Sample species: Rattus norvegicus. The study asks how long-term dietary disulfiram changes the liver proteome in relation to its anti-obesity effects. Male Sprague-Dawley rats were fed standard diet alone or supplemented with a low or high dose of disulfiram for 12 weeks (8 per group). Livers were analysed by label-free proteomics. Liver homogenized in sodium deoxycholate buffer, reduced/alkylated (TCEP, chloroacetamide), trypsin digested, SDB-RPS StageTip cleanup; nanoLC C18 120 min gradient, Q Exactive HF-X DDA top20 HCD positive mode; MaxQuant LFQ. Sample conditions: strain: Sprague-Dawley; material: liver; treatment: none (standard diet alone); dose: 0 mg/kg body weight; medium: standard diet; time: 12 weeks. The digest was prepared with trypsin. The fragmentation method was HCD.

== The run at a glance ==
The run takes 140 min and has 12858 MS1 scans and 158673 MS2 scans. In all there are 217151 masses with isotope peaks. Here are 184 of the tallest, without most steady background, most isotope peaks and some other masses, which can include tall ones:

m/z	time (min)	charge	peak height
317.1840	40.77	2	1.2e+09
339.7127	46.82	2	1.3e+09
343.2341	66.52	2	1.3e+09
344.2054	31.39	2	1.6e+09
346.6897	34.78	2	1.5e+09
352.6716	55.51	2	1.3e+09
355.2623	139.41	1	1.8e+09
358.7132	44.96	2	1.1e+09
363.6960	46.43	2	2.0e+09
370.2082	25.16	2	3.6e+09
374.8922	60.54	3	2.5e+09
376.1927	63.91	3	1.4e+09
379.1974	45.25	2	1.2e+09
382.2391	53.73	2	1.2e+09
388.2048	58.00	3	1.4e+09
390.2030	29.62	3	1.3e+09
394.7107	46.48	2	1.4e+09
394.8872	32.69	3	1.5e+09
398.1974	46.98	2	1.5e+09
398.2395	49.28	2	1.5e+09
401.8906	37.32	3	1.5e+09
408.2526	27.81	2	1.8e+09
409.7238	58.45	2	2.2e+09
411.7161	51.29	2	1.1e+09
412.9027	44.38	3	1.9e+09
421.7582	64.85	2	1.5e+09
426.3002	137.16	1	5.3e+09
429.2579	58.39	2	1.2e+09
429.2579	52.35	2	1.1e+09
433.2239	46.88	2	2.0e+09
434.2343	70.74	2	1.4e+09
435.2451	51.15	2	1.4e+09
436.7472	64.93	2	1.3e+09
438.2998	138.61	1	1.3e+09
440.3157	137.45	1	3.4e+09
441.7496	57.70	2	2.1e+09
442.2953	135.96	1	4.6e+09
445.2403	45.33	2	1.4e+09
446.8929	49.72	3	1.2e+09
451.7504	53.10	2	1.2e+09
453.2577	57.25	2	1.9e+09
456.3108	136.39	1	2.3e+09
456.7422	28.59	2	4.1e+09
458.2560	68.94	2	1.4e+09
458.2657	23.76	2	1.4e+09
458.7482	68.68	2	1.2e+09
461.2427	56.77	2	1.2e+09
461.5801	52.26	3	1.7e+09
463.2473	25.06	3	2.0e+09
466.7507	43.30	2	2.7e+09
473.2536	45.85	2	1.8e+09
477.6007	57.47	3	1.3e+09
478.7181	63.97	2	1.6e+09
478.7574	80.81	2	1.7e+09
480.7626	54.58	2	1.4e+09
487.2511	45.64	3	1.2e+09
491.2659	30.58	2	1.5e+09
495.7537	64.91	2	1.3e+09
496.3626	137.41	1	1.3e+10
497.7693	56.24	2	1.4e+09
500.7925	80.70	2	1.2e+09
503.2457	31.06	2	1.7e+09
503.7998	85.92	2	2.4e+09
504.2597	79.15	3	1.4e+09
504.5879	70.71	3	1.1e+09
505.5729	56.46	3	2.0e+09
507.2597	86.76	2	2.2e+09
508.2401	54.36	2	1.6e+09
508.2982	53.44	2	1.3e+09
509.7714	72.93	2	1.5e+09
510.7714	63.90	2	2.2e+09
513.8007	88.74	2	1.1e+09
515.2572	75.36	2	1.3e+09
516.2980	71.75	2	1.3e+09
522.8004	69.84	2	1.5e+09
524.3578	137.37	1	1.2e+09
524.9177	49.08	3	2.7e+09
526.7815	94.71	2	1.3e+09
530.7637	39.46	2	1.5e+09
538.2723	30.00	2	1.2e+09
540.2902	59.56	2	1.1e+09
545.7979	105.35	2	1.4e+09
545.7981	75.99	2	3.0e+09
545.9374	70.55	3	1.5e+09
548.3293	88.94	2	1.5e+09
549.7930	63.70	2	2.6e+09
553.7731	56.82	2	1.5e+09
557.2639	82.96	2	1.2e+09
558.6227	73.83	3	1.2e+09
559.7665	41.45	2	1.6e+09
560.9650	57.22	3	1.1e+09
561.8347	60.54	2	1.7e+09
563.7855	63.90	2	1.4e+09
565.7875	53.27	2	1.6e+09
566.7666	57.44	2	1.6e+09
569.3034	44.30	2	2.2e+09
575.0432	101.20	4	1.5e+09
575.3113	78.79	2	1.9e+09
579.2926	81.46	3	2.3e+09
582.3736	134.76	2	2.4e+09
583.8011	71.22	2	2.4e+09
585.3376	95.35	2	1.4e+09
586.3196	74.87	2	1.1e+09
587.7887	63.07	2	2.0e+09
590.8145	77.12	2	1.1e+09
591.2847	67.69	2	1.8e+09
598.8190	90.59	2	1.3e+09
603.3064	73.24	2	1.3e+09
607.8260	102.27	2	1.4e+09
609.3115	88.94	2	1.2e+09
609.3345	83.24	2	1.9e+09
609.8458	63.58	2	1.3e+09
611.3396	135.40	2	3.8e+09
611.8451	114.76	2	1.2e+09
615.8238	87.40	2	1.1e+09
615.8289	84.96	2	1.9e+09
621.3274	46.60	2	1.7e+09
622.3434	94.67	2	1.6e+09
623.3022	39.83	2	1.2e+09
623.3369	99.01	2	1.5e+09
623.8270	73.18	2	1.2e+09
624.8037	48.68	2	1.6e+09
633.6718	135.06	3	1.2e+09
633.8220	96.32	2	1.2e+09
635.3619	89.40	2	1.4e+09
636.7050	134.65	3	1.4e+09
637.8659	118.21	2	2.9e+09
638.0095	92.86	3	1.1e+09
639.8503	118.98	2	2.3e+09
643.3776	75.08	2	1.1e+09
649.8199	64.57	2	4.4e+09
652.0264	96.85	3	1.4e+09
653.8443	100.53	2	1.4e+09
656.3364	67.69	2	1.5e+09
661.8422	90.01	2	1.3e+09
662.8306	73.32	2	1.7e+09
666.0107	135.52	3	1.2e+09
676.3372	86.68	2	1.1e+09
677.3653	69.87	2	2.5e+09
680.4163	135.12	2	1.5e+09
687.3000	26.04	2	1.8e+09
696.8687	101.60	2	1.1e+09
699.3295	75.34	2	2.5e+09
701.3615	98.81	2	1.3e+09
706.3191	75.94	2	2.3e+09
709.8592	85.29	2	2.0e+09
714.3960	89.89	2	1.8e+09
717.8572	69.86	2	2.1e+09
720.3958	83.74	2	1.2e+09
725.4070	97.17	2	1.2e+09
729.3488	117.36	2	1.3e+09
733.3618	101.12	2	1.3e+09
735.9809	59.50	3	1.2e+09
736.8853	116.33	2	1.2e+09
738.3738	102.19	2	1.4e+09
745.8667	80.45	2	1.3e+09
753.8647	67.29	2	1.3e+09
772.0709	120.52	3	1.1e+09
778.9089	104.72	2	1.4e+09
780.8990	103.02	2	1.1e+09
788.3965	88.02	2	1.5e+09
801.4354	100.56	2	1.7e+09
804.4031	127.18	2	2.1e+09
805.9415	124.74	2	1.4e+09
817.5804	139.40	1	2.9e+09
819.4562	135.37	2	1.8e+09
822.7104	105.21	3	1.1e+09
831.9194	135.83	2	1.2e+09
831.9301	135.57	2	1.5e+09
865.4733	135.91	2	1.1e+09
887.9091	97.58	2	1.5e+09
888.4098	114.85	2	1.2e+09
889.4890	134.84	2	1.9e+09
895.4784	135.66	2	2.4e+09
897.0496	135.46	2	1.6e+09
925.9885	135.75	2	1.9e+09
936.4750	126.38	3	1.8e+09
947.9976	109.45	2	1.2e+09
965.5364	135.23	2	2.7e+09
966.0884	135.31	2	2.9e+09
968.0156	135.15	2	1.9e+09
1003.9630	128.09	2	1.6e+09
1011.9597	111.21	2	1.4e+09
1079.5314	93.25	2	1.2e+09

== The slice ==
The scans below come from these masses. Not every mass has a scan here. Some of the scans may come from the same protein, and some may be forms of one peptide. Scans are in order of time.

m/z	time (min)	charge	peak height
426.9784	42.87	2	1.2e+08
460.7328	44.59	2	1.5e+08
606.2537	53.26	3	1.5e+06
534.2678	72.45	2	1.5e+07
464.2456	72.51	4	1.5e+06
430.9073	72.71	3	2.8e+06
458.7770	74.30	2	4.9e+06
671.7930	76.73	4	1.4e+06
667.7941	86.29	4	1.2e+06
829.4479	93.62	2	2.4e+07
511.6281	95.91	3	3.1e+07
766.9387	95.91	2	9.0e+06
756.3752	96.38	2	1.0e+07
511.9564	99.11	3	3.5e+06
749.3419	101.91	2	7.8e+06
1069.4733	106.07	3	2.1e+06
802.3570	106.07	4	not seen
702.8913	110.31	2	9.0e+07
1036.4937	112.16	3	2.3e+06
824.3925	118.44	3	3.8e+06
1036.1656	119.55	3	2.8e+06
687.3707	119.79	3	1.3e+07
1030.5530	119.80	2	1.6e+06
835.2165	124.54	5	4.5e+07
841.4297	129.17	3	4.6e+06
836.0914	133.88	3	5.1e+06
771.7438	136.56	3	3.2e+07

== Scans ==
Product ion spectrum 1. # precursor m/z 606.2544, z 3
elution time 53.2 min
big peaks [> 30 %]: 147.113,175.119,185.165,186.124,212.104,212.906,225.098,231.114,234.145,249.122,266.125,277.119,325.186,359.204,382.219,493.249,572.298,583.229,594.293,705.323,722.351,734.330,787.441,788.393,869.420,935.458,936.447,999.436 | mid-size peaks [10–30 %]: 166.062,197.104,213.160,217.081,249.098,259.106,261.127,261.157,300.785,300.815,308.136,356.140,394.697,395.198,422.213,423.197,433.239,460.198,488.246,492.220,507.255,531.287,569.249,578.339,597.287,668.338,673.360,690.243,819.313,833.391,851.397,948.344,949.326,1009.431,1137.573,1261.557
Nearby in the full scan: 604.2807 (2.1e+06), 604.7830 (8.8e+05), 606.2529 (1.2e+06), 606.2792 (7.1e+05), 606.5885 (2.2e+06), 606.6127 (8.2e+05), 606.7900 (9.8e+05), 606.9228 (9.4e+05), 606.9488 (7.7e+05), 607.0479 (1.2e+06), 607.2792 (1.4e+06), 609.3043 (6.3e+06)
Leading candidate: GKNDC(cam)DEEFQSC(cam)LSK
Match probability: 0.99
From: Group XIIA secretory phospholipase A2 (Pla2g12a, B0K018)
Peak labels:
- y1, 147.113
- y2, 234.145
- y4, 507.255
- y5, 594.293
- y6, 722.351
- y7, 869.420
- b2, 186.124
- b6, 690.243
- b8, 948.344
- y6-NH3, 705.323
- y7-H2O, 851.397

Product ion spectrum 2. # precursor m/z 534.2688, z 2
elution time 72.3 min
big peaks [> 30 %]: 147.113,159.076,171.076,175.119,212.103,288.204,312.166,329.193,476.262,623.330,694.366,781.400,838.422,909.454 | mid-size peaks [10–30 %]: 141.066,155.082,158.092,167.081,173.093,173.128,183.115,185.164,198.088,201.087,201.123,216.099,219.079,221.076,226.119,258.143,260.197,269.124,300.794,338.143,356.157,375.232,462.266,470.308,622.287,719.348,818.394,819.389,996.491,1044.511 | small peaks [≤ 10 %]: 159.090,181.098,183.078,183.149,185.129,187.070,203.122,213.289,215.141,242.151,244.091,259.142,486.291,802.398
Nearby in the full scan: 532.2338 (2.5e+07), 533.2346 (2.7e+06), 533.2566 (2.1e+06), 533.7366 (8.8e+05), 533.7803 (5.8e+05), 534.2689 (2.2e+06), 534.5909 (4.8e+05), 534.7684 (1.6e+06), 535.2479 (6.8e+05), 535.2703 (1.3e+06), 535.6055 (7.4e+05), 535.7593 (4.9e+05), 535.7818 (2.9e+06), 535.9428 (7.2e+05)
Leading candidate: ASAGSAFFPGR
Match probability: 0.99
From: Phenylalanine--tRNA ligase beta subunit (Farsb, Q68FT7)
Peak labels:
- y1, 175.119
- y3, 329.193
- y4, 476.262
- y5, 623.330
- y5++, 312.166
- y6, 694.366
- y7, 781.400
- y8, 838.422
- y9, 909.454
- y10, 996.491
- b2, 159.076
- y1-NH3, 158.092
- b2-H2O, 141.066
- b3-H2O, 212.103
- b4-H2O, 269.124
- b5-H2O, 356.157
- int. PG, 155.082
- int. SAG-H2O, 198.088
- int. SAG, 216.099

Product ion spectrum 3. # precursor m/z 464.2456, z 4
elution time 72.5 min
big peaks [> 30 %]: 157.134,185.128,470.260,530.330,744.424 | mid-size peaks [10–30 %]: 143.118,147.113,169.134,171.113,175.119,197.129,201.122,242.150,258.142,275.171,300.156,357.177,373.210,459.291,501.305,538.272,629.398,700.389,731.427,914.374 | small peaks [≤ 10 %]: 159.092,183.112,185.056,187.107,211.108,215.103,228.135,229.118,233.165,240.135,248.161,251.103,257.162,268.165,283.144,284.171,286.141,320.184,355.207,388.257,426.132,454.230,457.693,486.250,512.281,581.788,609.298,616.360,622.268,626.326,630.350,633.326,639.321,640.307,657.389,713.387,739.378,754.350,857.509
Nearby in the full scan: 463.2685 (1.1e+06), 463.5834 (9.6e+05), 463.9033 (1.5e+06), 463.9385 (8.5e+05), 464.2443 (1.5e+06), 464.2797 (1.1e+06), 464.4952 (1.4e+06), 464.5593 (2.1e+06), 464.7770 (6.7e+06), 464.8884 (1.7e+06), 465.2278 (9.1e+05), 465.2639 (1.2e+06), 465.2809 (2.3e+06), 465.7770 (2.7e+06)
Leading candidate: KTTGLVGLAVC(cam)DTPHER
Match probability: 0.90
From: NADH dehydrogenase [ubiquinone] 1 alpha subcomplex subunit 5 (Ndufa5, Q63362)
Peak labels:
- y1, 175.119
- y4, 538.272
- y5, 639.321
- y6, 754.350
- y7, 914.374
- y7++, 457.693
- b5, 501.305
- b7, 657.389
- b5-H2O++, 242.150
Likely also present: ALDVAALQK (2+), giving y1 147.113, b2 185.128, y2 275.171, b3 300.156, y3 388.257, y4 459.291, b5 470.260, y5 530.330, y6 629.398, y7 744.424, y8 857.509

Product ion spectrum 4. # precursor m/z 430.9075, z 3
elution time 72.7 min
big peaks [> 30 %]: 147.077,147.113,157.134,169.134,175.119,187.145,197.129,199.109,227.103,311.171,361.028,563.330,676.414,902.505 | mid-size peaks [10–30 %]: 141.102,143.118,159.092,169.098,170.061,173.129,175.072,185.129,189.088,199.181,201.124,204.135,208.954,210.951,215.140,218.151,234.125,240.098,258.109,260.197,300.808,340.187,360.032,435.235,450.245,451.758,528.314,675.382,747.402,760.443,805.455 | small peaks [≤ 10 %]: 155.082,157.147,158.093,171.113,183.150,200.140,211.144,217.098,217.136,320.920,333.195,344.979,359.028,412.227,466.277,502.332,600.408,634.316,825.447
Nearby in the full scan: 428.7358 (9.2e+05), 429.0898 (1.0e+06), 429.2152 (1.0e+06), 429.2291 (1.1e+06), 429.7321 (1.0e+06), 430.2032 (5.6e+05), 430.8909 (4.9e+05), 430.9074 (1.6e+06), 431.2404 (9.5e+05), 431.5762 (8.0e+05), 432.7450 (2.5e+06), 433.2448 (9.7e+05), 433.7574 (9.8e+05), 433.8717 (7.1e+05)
Leading candidate: SSTLPELPYRK
Match probability: 0.99
From: Phenylalanine--tRNA ligase beta subunit (Farsb, Q68FT7)
Peak labels:
- y1, 147.113
- y3, 466.277
- y4, 563.330
- y5, 676.414
- y6, 805.455
- y7, 902.505
- y7++, 451.758
- b2, 175.072
- b3-H2O, 258.109
- a2, 147.077
- int. LPE, 340.187

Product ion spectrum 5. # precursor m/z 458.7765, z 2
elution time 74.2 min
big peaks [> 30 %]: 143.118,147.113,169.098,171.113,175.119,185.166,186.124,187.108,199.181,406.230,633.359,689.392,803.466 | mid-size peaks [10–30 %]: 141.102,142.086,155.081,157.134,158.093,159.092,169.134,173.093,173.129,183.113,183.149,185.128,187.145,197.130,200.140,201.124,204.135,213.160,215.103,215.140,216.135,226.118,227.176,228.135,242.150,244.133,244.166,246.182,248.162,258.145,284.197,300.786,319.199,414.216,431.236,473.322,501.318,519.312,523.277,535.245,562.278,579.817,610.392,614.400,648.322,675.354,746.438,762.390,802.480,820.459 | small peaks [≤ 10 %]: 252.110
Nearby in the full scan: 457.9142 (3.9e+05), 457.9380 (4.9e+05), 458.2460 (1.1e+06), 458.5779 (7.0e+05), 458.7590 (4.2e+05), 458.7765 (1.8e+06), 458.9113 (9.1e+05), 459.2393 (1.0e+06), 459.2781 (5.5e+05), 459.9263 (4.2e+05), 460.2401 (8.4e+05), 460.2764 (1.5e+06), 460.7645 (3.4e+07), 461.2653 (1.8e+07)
Leading candidate: LGLNISATK
Match probability: 0.99
From: Phenylalanine--tRNA ligase beta subunit (Farsb, Q68FT7)
Peak labels:
- y1, 147.113
- y2, 248.162
- y3, 319.199
- y4, 406.230
- y5, 519.312
- y6, 633.359
- y7, 746.438
- y8, 803.466
- b2, 171.113
- b3, 284.197
- a2, 143.118

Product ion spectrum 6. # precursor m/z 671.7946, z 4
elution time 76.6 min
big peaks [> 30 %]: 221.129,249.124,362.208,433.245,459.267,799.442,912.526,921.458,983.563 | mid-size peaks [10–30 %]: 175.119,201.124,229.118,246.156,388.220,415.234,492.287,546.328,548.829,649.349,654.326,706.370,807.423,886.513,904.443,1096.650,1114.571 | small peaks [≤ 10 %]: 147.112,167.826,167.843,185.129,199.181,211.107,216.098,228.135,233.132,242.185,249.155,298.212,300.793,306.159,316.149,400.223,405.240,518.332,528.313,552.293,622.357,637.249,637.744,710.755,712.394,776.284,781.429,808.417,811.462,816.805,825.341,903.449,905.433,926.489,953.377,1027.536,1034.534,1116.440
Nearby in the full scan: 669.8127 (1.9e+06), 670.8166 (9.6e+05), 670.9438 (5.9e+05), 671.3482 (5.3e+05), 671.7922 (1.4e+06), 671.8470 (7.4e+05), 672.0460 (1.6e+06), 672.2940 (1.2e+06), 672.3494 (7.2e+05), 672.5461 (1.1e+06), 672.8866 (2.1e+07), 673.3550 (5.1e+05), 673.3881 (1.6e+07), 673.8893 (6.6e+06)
Leading candidate: VQHC(cam)HYC(cam)SGSGM(ox)ETINTGPFVMR
Match probability: 0.90
From: DnaJ homolog subfamily A member 3, mitochondrial (Dnaja3, A6K4R9)
Peak labels:
- y1, 175.119
- y2, 306.159
- y4, 552.293
- y5, 649.349
- y6, 706.370
- y7, 807.423
- y8, 921.458
- y9, 1034.534
- b2, 228.135
- b6, 825.341
- b11++, 637.249
- b12++, 710.755
- y8-H2O, 903.449
- y8-NH3, 904.443
- b2-NH3, 211.107
- b14-H2O++, 816.805
Likely also present: VESTDVSDLLHK (2+), giving y1 147.112, b2 229.118, b3 316.149, y6 712.394, y7 811.462, y8 926.489, y9 1027.536, y10 1114.571

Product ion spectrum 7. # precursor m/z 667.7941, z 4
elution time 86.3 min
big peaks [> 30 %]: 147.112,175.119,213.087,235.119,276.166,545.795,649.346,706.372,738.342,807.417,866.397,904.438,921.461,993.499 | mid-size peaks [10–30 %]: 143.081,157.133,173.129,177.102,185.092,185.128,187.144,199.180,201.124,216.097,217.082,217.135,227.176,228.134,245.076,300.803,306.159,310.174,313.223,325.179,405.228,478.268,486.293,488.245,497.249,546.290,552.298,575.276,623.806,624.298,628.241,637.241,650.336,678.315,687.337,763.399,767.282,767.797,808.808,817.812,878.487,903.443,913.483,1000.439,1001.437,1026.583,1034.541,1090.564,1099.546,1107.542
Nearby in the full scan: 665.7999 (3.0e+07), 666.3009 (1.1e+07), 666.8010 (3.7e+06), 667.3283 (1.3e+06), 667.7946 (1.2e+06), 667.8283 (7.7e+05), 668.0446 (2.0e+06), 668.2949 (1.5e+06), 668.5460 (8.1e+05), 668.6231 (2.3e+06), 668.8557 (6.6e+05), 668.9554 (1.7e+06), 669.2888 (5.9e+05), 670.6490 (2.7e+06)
Compared with scan 6, the neutral mass is about 16.00 Da lighter. The peaks in common include that scan's y1, y2, y4, y5, y6, y7, y8 and y9.
Leading candidate: VQHC(cam)HYC(cam)SGSGMETINTGPFVMR
Match probability: 0.99
From: DnaJ homolog subfamily A member 3, mitochondrial (Dnaja3, A6K4R9)
Peak labels:
- y1, 175.119
- y2, 306.159
- y3, 405.228
- y4, 552.298
- y5, 649.346
- y5++, 325.179
- y6, 706.372
- y7, 807.417
- y8, 921.461
- y9, 1034.541
- b2, 228.134
- b11++, 637.241
- b13++, 767.282
- b14++, 817.812
- y8-H2O, 903.443
- y8-NH3, 904.438
- b11-H2O++, 628.241
- b14-H2O++, 808.808
- int. NT, 216.097

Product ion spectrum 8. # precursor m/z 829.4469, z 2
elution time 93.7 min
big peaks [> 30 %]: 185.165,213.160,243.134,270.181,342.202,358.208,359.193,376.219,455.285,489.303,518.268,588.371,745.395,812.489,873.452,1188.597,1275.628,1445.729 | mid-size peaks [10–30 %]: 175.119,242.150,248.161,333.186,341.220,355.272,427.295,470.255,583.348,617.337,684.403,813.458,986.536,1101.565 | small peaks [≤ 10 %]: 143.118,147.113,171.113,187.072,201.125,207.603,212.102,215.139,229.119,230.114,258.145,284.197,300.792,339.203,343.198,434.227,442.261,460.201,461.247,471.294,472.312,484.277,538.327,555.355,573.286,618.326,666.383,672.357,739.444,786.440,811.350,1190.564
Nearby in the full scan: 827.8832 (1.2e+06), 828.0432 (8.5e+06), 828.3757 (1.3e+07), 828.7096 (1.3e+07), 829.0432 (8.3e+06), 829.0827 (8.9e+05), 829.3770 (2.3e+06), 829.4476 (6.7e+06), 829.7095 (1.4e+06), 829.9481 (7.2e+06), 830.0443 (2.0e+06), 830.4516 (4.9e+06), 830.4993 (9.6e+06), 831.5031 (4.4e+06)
Leading candidate: VIGLSSDLQQVGGASAR
Match probability: 0.99
From: Eukaryotic translation initiation factor 3 subunit F (Eif3f, D4AC36)
Peak labels:
- y1, 175.119
- y3, 333.186
- y5, 461.247
- y6, 518.268
- y7, 617.337
- y8, 745.395
- y9, 873.452
- y10, 986.536
- y11, 1101.565
- y12, 1188.597
- y13, 1275.628
- y15, 1445.729
- b2, 213.160
- b3, 270.181
- b7, 672.357
- a2, 185.165
- int. ASA-H2O, 212.102
- int. ASA, 230.114
- int. GLS, 258.145
- int. IGL, 284.197

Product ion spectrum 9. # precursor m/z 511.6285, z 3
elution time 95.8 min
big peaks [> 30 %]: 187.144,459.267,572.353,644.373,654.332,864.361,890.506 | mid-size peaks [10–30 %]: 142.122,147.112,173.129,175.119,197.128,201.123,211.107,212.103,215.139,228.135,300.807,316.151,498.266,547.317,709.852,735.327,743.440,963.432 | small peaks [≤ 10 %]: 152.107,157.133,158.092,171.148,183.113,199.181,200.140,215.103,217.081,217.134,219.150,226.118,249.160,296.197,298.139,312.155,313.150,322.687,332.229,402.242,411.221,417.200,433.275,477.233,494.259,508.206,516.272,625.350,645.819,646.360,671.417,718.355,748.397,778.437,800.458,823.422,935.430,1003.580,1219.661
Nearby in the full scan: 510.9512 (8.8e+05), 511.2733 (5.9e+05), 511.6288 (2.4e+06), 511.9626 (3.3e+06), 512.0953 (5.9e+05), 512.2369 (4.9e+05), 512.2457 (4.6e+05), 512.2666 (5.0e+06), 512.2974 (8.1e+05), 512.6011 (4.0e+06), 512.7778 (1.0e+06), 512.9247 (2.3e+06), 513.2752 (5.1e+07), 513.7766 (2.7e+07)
Leading candidate: LTVDTIFVPNTGKK
Match probability: 0.99
From: Non-selective voltage-gated ion channel VDAC3 (Vdac3, Q9R1Z0)
Peak labels:
- y1, 147.112
- y3, 332.229
- y4, 433.275
- y5, 547.317
- y6, 644.373
- y6++, 322.687
- y7, 743.440
- y8, 890.506
- y9, 1003.580
- y11, 1219.661
- b2, 215.139
- b2-H2O, 197.128
- b3-H2O, 296.197
- b4-H2O, 411.221
- b6-H2O, 625.350
- a2, 187.144
- int. TVD-H2O, 298.139
- int. PNT, 313.150
- int. TVD, 316.151
- int. TVDT, 417.200
- int. DTIF, 477.233
- int. PNTGK, 498.266

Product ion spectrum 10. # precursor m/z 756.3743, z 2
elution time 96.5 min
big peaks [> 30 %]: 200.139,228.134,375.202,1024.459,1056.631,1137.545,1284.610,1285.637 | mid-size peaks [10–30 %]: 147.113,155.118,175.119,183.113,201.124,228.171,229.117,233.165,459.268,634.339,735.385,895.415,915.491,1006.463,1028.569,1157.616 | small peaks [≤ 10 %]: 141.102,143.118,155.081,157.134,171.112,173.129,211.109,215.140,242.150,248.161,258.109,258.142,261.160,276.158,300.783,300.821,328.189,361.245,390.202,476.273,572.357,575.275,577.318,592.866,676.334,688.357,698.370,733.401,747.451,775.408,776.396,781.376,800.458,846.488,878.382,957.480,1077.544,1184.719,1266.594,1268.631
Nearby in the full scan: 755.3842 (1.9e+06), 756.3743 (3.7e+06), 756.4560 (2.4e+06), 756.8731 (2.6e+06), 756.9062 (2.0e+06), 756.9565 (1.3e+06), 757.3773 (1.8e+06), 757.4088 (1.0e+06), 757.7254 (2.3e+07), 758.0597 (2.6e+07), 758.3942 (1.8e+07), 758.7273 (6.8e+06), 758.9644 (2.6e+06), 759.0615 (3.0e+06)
Leading candidate: NIFIEC(cam)TGTDLTK
Match probability: 0.99
From: Phenylalanine--tRNA ligase beta subunit (Farsb, Q68FT7)
Peak labels:
- y1, 147.113
- y2, 248.161
- y3, 361.245
- y4, 476.273
- y5, 577.318
- y6, 634.339
- y7, 735.385
- y8, 895.415
- y9, 1024.459
- y10, 1137.545
- y11, 1284.610
- b2, 228.134
- b3, 375.202
- y11-H2O, 1266.594
- b2-NH3, 211.109
- a2, 200.139
- int. LT, 215.140
- int. IF-CO, 233.165
- int. IF, 261.160
- int. FIE, 390.202
Likely also present: EVVKPLLVSTLGEK (2+), giving b2 229.117, y2 276.158, b3 328.189, y8 846.488, y10 1056.631, y11 1184.719

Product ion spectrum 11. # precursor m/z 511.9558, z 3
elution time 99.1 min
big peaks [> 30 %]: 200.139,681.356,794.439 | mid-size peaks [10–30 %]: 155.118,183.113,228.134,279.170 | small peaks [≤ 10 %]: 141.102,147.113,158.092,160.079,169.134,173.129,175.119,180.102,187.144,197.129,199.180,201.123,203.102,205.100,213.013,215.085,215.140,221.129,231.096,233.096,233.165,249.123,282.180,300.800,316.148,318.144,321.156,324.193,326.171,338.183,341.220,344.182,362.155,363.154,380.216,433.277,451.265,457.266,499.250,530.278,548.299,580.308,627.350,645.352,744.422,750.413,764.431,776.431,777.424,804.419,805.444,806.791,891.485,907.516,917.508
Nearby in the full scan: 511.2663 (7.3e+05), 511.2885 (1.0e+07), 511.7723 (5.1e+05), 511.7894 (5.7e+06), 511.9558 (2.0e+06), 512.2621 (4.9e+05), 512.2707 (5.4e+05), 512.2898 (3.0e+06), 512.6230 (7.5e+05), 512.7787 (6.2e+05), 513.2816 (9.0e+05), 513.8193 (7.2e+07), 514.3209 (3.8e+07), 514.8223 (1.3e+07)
Against scan 9, this peptide measures about 0.98 Da heavier. Recurring here: that scan's b2, y1 and y4. Shifted by that mass: that scan's y5 to 548.299, y6 to 645.352, y7 to 744.422, y8 to 891.485.
Leading candidate: LTVDTIFVPN(deam)TGKK
Match probability: 0.90
From: Non-selective voltage-gated ion channel VDAC3 (Vdac3, Q9R1Z0)
Peak labels:
- y1, 147.113
- y4, 433.277
- y5, 548.299
- y6, 645.352
- y7, 744.422
- y8, 891.485
- b2, 215.140
- b5, 530.278
- y6-H2O, 627.350
- b2-H2O, 197.129
- a2, 187.144

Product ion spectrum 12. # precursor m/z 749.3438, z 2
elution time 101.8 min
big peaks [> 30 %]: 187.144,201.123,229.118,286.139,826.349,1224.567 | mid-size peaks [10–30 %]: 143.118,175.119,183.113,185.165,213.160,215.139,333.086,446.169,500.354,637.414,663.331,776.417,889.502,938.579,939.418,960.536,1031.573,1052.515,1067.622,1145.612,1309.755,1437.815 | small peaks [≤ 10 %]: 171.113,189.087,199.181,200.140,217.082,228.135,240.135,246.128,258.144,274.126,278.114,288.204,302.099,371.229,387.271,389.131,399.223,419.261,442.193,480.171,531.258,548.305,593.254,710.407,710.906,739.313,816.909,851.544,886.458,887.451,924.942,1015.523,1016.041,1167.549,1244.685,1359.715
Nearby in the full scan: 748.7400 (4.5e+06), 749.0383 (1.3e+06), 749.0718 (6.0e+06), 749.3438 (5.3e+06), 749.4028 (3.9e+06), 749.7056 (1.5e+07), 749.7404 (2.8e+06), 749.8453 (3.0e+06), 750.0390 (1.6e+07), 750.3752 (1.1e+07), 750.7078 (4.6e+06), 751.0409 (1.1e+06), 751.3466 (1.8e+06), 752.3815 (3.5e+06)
Leading candidate: LC(cam)GDLISC(cam)FQER
Match probability: 0.99
From: Protein kinase C and casein kinase substrate in neurons 3 (Pacsin3, A0A8I6AS02)
Peak labels:
- y1, 175.119
- y5, 739.313
- y6, 826.349
- y7, 939.418
- y8, 1052.515
- y9, 1167.549
- y10, 1224.567
- b2, 274.126
- b4, 446.169
- a2, 246.128

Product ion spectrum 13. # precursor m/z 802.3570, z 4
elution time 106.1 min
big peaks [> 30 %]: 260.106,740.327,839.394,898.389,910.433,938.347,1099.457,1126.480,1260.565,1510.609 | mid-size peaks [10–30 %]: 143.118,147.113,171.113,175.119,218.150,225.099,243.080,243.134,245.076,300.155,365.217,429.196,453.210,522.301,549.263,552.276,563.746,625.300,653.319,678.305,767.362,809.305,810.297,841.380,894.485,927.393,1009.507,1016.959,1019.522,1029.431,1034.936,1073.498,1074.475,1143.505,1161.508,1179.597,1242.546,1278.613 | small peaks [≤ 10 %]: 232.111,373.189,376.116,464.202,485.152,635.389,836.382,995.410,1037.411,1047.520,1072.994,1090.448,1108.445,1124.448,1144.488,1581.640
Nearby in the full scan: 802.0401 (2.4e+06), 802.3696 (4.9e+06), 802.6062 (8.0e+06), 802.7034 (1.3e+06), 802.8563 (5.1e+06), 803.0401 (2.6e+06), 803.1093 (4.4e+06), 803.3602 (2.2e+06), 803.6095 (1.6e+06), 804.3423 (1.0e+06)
Leading candidate: HSVEVTNC(cam)FSVPHNESEDEVAVDMEFAK
Match probability: 0.99
From: Eukaryotic translation initiation factor 3 subunit F (Eif3f, D4AC36)
Peak labels:
- y1, 147.113
- y2, 218.150
- y3, 365.217
- y5, 625.300
- y6, 740.327
- y7, 839.394
- y8, 910.433
- y9, 1009.507
- b2, 225.099
- b4, 453.210
- b5, 552.276
- b6, 653.319
- b7, 767.362
- b8, 927.393
- b8++, 464.202
- b9, 1074.475
- b10, 1161.508
- b11, 1260.565
- b18++, 1034.936
- b19++, 1099.457
- b11-H2O, 1242.546
- b19-H2O++, 1090.448
- int. VA-CO, 143.118
- int. VA, 171.113
- int. ED, 245.076
- int. EVA, 300.155
- int. DME, 376.116
Likely also present: VC(cam)ISILHAPGDDPMGYESSAER (3+), giving y1 175.119, b2 260.106, b3 373.189, y5 549.263, y6 678.305, b8 894.485, y8 898.389, y9 1029.431, y10 1126.480, b12 1278.613, y14 1510.609, y15 1581.640

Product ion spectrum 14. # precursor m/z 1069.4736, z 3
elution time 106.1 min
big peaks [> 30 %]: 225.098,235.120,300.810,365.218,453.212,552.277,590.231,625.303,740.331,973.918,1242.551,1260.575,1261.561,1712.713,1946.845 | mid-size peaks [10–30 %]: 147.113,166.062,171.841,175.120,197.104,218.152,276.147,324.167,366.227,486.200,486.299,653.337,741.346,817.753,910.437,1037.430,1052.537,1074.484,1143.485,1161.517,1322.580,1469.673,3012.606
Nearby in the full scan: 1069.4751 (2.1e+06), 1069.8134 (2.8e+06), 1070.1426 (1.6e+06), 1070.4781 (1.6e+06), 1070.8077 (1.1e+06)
Same neutral mass as scan 13, at another charge and at about the same time. Shared peaks include that scan's b10, b11, y1, y2, y3, y5, y6 and y8.
Leading candidate: HSVEVTNC(cam)FSVPHNESEDEVAVDMEFAK
Match probability: 0.99
From: Eukaryotic translation initiation factor 3 subunit F (Eif3f, D4AC36)
Peak labels:
- y1, 147.113
- y2, 218.152
- y3, 365.218
- y5, 625.303
- y6, 740.331
- y8, 910.437
- y13, 1469.673
- y15, 1712.713
- y17, 1946.845
- y17++, 973.918
- b2, 225.098
- b3, 324.167
- b4, 453.212
- b5, 552.277
- b6, 653.337
- b9, 1074.484
- b10, 1161.517
- b11, 1260.575
- b10-H2O, 1143.485
- b11-H2O, 1242.551
- a2, 197.104
- int. PH, 235.120

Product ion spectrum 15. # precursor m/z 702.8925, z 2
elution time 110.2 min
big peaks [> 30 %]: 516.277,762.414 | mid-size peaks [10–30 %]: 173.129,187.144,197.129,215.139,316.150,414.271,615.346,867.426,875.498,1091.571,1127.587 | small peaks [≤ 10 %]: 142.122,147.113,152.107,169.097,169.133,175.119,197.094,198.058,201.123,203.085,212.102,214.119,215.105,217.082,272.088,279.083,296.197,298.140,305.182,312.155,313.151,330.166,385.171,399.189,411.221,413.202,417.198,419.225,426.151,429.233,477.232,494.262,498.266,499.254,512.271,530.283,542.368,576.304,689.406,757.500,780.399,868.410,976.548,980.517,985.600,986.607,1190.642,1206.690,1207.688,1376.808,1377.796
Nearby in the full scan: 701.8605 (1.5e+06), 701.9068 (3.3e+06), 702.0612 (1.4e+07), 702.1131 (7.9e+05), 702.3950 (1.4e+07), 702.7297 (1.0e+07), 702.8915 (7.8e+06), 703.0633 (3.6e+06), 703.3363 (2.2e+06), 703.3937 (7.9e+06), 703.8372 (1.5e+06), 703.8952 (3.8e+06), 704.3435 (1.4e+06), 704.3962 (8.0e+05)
Against scan 9, the neutral mass is about 128.09 Da lighter. Recurring here: that scan's b2 and y1. Shifted by that mass: scan 9's y4 to 305.182 (y3 here), y5 to 419.225 (y4 here), y6 to 516.277 (y5 here), y7 to 615.346 (y6 here), y8 to 762.414 (y7 here).
Leading candidate: LTVDTIFVPNTGK
Match probability: 0.99
From: Non-selective voltage-gated ion channel VDAC3 (Vdac3, Q9R1Z0)
Peak labels:
- y1, 147.113
- y3, 305.182
- y4, 419.225
- y5, 516.277
- y6, 615.346
- y7, 762.414
- y8, 875.498
- y9, 976.548
- y10, 1091.571
- y11, 1190.642
- b2, 215.139
- b4, 429.233
- b5, 530.283
- y5-H2O, 498.266
- y5-NH3, 499.254
- b2-H2O, 197.129
- b3-H2O, 296.197
- b4-H2O, 411.221
- b5-H2O, 512.271
- a2, 187.144
- int. TV-CO, 173.129
- int. TV, 201.123
- int. PN, 212.102
- int. DT, 217.082
- int. TVD-H2O, 298.140
- int. DTI-H2O, 312.155
- int. PNT, 313.151
- int. TVD, 316.150
- int. DTI, 330.166
- int. TVDT, 417.198
- int. DTIF, 477.232
Likely also present: M(ox)MFLSSATAFQR (2+), giving y1 175.119, b2 279.083, b3 426.151, y7 780.399, y8 867.426, y9 980.517, y10 1127.587

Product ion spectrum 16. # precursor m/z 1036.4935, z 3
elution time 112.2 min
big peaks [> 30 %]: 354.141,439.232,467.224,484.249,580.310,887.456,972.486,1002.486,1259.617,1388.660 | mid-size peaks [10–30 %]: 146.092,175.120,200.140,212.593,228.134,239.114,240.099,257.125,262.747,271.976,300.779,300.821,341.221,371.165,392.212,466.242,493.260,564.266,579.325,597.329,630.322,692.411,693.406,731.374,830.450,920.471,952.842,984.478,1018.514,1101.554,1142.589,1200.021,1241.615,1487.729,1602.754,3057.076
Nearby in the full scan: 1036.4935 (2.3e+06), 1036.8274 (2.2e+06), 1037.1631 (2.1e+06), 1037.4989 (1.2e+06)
Leading candidate: QQNLILSYAEDETDVEGTVN(deam)GVTHTSTGK
Match probability: 0.99
From: a variant or close relative of DnaJ homolog subfamily A member 3, mitochondrial (Dnaja3, A6K4R9)
Peak labels:
- y4, 392.212
- y5, 493.260
- y6, 630.322
- y7, 731.374
- y9, 887.456
- y10, 1002.486
- y11, 1101.554
- y13, 1259.617
- y14, 1388.660
- y15, 1487.729
- y16, 1602.754
- b2, 257.125
- b3, 371.165
- b4, 484.249
- b5, 597.329
- y10-H2O, 984.478
- y13-H2O, 1241.615
- b2-H2O, 239.114
- b2-NH3, 240.099
- b3-NH3, 354.141
- b4-H2O, 466.242
- b4-NH3, 467.224
- b5-H2O, 579.325
- b5-NH3, 580.310
- b6-H2O, 692.411
- b10-H2O, 1142.589
- int. NL-CO, 200.140
- int. NL, 228.134
- int. VTHT, 439.232

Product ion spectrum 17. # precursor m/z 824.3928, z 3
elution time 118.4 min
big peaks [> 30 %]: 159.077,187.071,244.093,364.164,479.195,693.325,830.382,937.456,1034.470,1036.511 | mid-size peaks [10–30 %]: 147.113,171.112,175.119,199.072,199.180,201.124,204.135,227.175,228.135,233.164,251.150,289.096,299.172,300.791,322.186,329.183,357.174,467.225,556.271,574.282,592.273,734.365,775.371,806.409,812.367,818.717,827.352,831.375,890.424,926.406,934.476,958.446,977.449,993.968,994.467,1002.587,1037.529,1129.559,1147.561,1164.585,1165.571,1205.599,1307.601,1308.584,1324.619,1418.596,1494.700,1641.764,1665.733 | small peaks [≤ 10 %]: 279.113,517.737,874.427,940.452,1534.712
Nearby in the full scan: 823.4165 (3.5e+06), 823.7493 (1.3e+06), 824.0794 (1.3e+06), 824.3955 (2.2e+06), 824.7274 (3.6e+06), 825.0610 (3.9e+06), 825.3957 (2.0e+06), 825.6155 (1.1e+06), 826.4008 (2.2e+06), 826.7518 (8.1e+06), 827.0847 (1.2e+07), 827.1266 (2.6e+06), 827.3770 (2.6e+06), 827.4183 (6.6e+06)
Leading candidate: DAGLQAHLMVQC(cam)LGFHTLDC(cam)GK
Match probability: 0.75
Peak labels:
- y1, 147.113
- y2, 204.135
- y3, 364.164
- y4, 479.195
- y5, 592.273
- y7, 830.382
- y8, 977.449
- y9, 1034.470
- y9++, 517.737
- y10, 1147.561
- y10++, 574.282
- y11, 1307.601
- y13, 1534.712
- y14, 1665.733
- y16++, 958.446
- y17++, 993.968
- b2, 187.071
- b3, 244.093
- b4, 357.174
- b6, 556.271
- b7, 693.325
- b8, 806.409
- b9, 937.456
- b10, 1036.511
- b11, 1164.585
- b12, 1324.619
- b14, 1494.700
- b15, 1641.764
- b17++, 940.452
- y7-H2O, 812.367
- y10-H2O, 1129.559
- y12-NH3, 1418.596
- b5-H2O, 467.225
- a2, 159.077
- a4, 329.183
- precursor-NH3+++, 818.717
- int. GL, 171.112
- int. VQ, 228.135
- int. HL, 251.150
- int. QC(cam), 289.096
- int. GLQ, 299.172
- int. AHL, 322.186
- y17++ iso1, 994.467

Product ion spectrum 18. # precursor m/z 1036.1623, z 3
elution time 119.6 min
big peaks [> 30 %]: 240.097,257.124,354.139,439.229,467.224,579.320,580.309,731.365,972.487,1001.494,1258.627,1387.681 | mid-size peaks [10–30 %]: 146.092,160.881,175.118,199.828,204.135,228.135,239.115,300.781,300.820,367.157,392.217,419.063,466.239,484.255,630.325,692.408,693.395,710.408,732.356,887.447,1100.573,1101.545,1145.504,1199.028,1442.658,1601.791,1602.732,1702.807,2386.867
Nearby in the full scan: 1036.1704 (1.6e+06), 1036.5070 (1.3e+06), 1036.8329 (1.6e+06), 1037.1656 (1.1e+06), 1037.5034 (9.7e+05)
Relative to scan 16, the neutral mass is about 0.99 Da lighter. Recurring here: that scan's b2, b4, y4, y6, y7 and y9. Shifted by that mass: that scan's y10 to 1001.494, y11 to 1100.573, y13 to 1258.627, y14 to 1387.681, y16 to 1601.791.
Leading candidate: QQNLILSYAEDETDVEGTVNGVTHTSTGK
Match probability: 0.99
From: a variant or close relative of DnaJ homolog subfamily A member 3, mitochondrial (Dnaja3, A6K4R9)
Peak labels:
- y2, 204.135
- y4, 392.217
- y6, 630.325
- y7, 731.365
- y9, 887.447
- y10, 1001.494
- y11, 1100.573
- y13, 1258.627
- y14, 1387.681
- y16, 1601.791
- y17, 1702.807
- y23++, 1199.028
- b2, 257.124
- b4, 484.255
- b6, 710.408
- b2-H2O, 239.115
- b2-NH3, 240.097
- b3-NH3, 354.139
- b4-H2O, 466.239
- b4-NH3, 467.224
- b5-H2O, 579.320
- b5-NH3, 580.309
- b6-H2O, 692.408
- b6-NH3, 693.395
- b14-H2O, 1602.732
- int. NL, 228.135
- int. VTHT, 439.229

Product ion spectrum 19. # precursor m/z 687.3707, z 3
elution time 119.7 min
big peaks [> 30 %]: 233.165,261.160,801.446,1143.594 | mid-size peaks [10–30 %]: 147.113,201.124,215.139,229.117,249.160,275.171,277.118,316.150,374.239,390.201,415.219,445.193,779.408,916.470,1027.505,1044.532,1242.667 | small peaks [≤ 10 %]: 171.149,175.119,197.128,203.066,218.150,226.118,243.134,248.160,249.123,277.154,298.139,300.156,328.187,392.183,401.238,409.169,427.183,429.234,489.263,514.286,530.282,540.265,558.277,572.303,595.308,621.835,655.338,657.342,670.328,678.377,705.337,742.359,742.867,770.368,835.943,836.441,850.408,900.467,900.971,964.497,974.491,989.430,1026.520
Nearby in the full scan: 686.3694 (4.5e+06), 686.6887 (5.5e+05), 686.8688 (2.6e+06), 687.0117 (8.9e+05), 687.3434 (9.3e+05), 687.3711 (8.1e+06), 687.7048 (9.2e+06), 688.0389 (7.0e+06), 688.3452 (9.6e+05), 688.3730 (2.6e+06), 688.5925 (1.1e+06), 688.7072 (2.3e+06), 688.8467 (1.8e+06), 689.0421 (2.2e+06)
Leading candidate: LFEISDIVVQDPSKDVGAK
Match probability: 0.99
From: Phenylalanine--tRNA ligase beta subunit (Farsb, Q68FT7)
Peak labels:
- y1, 147.113
- y2, 218.150
- y3, 275.171
- y4, 374.239
- y5, 489.263
- y8, 801.446
- y9, 916.470
- y10, 1044.532
- y11, 1143.594
- y11++, 572.303
- y12, 1242.667
- y12++, 621.835
- y13++, 678.377
- y15++, 779.408
- y16++, 835.943
- y17++, 900.467
- b2, 261.160
- b3, 390.201
- b6, 705.337
- y2-NH3, 201.124
- y10-H2O, 1026.520
- y10-NH3, 1027.505
- a2, 233.165
- int. SD, 203.066
- int. EI-CO, 215.139
- int. DI, 229.117
- int. EI, 243.134
- int. FE-CO, 249.123
- int. FE, 277.118
- int. ISD-H2O, 298.139
- int. ISD, 316.150
- int. DIV, 328.187
- int. SDIV, 415.219
- int. ISDI, 429.234
- int. EISD, 445.193
- y16++ iso1, 836.441
- y17++ iso1, 900.971

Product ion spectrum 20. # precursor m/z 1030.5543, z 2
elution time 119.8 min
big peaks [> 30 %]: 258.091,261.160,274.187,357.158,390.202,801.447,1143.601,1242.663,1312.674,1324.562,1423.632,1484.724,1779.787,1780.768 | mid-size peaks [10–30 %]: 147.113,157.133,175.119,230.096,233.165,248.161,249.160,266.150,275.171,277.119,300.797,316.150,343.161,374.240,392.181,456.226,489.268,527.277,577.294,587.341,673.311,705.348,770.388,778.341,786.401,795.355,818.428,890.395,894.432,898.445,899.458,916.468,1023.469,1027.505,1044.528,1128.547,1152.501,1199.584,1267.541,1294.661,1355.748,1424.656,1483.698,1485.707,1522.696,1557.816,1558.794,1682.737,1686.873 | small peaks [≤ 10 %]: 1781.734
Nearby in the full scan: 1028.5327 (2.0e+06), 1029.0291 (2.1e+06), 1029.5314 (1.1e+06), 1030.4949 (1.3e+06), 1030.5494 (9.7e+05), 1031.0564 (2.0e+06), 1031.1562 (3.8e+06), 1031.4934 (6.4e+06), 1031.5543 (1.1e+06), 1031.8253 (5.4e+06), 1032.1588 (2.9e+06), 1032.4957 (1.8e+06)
The same neutral mass as scan 19, at another charge and at about the same time. Recurring here: that scan's y3, y4, y5, y8, y9, y10, y11 and y12.
Leading candidate: LFEISDIVVQDPSKDVGAK
Match probability: 0.99
From: Phenylalanine--tRNA ligase beta subunit (Farsb, Q68FT7)
Peak labels:
- y1, 147.113
- y3, 275.171
- y4, 374.240
- y5, 489.268
- y8, 801.447
- y9, 916.468
- y10, 1044.528
- y11, 1143.601
- y12, 1242.663
- y13, 1355.748
- y15, 1557.816
- b2, 261.160
- b3, 390.202
- b6, 705.348
- b7, 818.428
- b15, 1686.873
- y10-NH3, 1027.505
- a2, 233.165
- int. ISD, 316.150
- int. VQD, 343.161

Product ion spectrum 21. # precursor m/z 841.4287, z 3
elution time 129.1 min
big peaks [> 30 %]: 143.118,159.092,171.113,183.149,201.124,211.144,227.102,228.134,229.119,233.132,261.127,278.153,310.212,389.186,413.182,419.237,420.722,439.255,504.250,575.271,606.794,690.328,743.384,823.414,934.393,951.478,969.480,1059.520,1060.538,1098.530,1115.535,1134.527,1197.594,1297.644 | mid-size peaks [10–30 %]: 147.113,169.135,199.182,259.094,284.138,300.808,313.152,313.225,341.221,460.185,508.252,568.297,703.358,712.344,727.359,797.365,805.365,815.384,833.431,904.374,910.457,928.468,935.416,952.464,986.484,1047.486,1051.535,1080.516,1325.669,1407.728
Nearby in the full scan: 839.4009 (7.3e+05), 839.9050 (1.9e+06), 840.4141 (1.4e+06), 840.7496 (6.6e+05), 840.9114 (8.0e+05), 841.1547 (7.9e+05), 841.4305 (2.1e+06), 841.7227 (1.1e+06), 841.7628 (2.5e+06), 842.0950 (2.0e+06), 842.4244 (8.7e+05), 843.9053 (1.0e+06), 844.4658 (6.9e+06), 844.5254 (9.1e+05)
Leading candidate: M(ox)LQWKPWEPLVEEPPANQWK
Match probability: 0.90
From: NADH dehydrogenase [ubiquinone] 1 alpha subcomplex subunit 5 (Ndufa5, Q63362)
Peak labels:
- y1, 147.113
- y6, 743.384
- y7++, 420.722
- y8, 969.480
- y9, 1098.530
- y10, 1197.594
- y12, 1407.728
- y15++, 910.457
- b2, 261.127
- b3, 389.186
- b4, 575.271
- b5, 703.358
- b7, 986.484
- b8, 1115.535
- b9++, 606.794
- b10, 1325.669
- y7-NH3, 823.414
- y8-H2O, 951.478
- y8-NH3, 952.464
- y9-H2O, 1080.516
- b8-CH4SO, 1051.535
- a2, 233.132
- int. PL-CO, 183.149
- int. VE-CO, 201.124
- int. PL, 211.144
- int. EP, 227.102
- int. VE, 229.119
- int. EE, 259.094
- int. PW, 284.138
- int. PLV, 310.212
- int. PWE, 413.182
- int. EPLV, 439.255
- int. PPANQ, 508.252
- int. PLVEE, 568.297
- immonium W, 159.092

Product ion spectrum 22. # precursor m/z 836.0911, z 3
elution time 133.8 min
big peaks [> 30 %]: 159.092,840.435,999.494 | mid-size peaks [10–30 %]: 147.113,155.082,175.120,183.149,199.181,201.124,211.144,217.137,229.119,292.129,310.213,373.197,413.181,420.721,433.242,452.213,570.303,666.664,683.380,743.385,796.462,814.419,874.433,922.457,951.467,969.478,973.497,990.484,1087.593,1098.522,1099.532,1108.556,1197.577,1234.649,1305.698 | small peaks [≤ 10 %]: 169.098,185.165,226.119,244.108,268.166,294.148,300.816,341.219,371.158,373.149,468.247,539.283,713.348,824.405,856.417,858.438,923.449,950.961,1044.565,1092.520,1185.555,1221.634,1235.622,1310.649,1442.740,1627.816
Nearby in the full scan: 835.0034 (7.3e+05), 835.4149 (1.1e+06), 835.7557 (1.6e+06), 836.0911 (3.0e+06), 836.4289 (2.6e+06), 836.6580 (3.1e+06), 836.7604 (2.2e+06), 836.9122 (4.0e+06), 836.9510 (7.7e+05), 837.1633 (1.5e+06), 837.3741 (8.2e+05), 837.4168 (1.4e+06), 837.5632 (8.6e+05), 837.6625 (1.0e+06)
Relative to scan 21, this peptide measures about 16.01 Da lighter. The peaks in common include scan 21's y1, y6, y7++, y8, y9 and y10. Moved by the same mass: scan 21's b8 to 1099.532.
Leading candidate: MLQWKPWEPLVEEPPANQWK
Match probability: 0.90
From: NADH dehydrogenase [ubiquinone] 1 alpha subcomplex subunit 5 (Ndufa5, Q63362)
Peak labels:
- y1, 147.113
- y6, 743.385
- y7, 840.435
- y7++, 420.721
- y8, 969.478
- y9, 1098.522
- y10, 1197.577
- y11, 1310.649
- b3, 373.197
- b8, 1099.532
- y8-H2O, 951.467
- b15-NH3++, 922.457
- a2, 217.137
- int. PLV, 310.213
- int. PWE, 413.181
- immonium W, 159.092

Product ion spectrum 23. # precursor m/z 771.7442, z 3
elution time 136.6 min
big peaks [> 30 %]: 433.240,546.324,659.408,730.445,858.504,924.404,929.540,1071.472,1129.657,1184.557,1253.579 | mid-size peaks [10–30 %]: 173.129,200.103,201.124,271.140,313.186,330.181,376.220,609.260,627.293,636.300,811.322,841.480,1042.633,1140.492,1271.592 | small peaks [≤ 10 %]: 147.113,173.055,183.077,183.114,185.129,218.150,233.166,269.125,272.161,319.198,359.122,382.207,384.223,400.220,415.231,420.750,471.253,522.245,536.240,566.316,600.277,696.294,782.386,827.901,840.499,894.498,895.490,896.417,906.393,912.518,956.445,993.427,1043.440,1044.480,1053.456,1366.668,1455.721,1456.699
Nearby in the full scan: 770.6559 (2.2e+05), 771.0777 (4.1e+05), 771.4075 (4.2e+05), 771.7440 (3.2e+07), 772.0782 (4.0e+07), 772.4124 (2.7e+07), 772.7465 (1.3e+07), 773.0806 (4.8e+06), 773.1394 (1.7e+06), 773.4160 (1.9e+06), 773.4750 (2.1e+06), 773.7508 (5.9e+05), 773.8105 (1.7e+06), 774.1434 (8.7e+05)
Leading candidate: DGADIHSDLFISIAQAILGGTAK
Match probability: 0.99
From: DnaJ homolog subfamily A member 3, mitochondrial (Dnaja3, A6K4R9)
Peak labels:
- y1, 147.113
- y2, 218.150
- y3, 319.198
- y4, 376.220
- y5, 433.240
- y6, 546.324
- y7, 659.408
- y8, 730.445
- y9, 858.504
- y10, 929.540
- y11, 1042.633
- y12, 1129.657
- b2, 173.055
- b4, 359.122
- b6, 609.260
- b7, 696.294
- b8, 811.322
- b9, 924.404
- b10, 1071.472
- b10++, 536.240
- b11, 1184.557
- b12, 1271.592
- b12++, 636.300
- b14, 1455.721
- b16++, 827.901
- y2-NH3, 201.124
- y5-H2O, 415.231
- y9-H2O, 840.499
- y9-NH3, 841.480
- y9-H2O++, 420.750
- y10-NH3, 912.518
- b9-H2O, 906.393
- b10-H2O, 1053.456
- b12-H2O, 1253.579
- b12-H2O++, 627.293
- b13-H2O, 1366.668
- int. IA, 185.129
- int. AQ, 200.103
- int. AQA, 271.140
- int. SIA, 272.161
- int. IAQ, 313.186
- int. IAQA, 384.223
- int. SIAQ, 400.220

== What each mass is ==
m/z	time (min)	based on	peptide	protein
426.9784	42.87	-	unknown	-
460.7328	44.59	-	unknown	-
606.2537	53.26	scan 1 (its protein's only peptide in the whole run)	GKNDC(cam)DEEFQSC(cam)LSK	Pla2g12a (rests on one peptide)
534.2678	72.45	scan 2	ASAGSAFFPGR	Farsb
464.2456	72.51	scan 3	KTTGLVGLAVC(cam)DTPHER	Ndufa5
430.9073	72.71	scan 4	SSTLPELPYRK	Farsb
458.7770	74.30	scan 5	LGLNISATK	Farsb
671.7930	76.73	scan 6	VQHC(cam)HYC(cam)SGSGM(ox)ETINTGPFVMR	Dnaja3
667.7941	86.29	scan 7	VQHC(cam)HYC(cam)SGSGMETINTGPFVMR	Dnaja3
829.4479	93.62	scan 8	VIGLSSDLQQVGGASAR	Eif3f
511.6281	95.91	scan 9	LTVDTIFVPNTGKK	Vdac3
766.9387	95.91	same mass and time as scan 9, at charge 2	LTVDTIFVPNTGKK	Vdac3
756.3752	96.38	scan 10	NIFIEC(cam)TGTDLTK	Farsb
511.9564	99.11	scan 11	LTVDTIFVPN(deam)TGKK	Vdac3
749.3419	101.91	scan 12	LC(cam)GDLISC(cam)FQER	Pacsin3
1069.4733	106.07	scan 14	HSVEVTNC(cam)FSVPHNESEDEVAVDMEFAK	Eif3f
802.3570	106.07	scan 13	HSVEVTNC(cam)FSVPHNESEDEVAVDMEFAK	Eif3f
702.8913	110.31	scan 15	LTVDTIFVPNTGK	Vdac3
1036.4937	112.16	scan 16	QQNLILSYAEDETDVEGTVN(deam)GVTHTSTGK	a variant or close relative of Dnaja3
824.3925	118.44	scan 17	DAGLQAHLMVQC(cam)LGFHTLDC(cam)GK (uncertain)	-
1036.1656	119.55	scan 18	QQNLILSYAEDETDVEGTVNGVTHTSTGK	a variant or close relative of Dnaja3
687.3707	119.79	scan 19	LFEISDIVVQDPSKDVGAK	Farsb
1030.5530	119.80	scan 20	LFEISDIVVQDPSKDVGAK	Farsb
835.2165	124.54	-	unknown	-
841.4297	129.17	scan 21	M(ox)LQWKPWEPLVEEPPANQWK	Ndufa5
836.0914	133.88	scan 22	MLQWKPWEPLVEEPPANQWK	Ndufa5
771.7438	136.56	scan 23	DGADIHSDLFISIAQAILGGTAK	Dnaja3

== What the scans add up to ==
- Scans 2, 4, 5, 10, 19 and 20: 5 peptides of Phenylalanine--tRNA ligase beta subunit (Farsb, Q68FT7). These scans cover residues 250-262, 296-306, 427-435, 474-492 and 537-547 of its 589 residues.
- Scans 3, 21 and 22: 2 peptides of NADH dehydrogenase [ubiquinone] 1 alpha subcomplex subunit 5 (Ndufa5, Q63362). These scans cover residues 7-23 and 94-113 of its 116 residues.
- Scans 6, 7, 16, 18 and 23: 3 peptides of DnaJ homolog subfamily A member 3, mitochondrial (Dnaja3, A6K4R9) or of its close relatives.
- Scans 8, 13 and 14: 2 peptides of Eukaryotic translation initiation factor 3 subunit F (Eif3f, D4AC36). These scans cover residues 131-158 and 266-282 of its 361 residues.
- Scans 9, 11 and 15: 2 peptides of Non-selective voltage-gated ion channel VDAC3 (Vdac3, Q9R1Z0). These scans cover residues 97-110 of its 283 residues.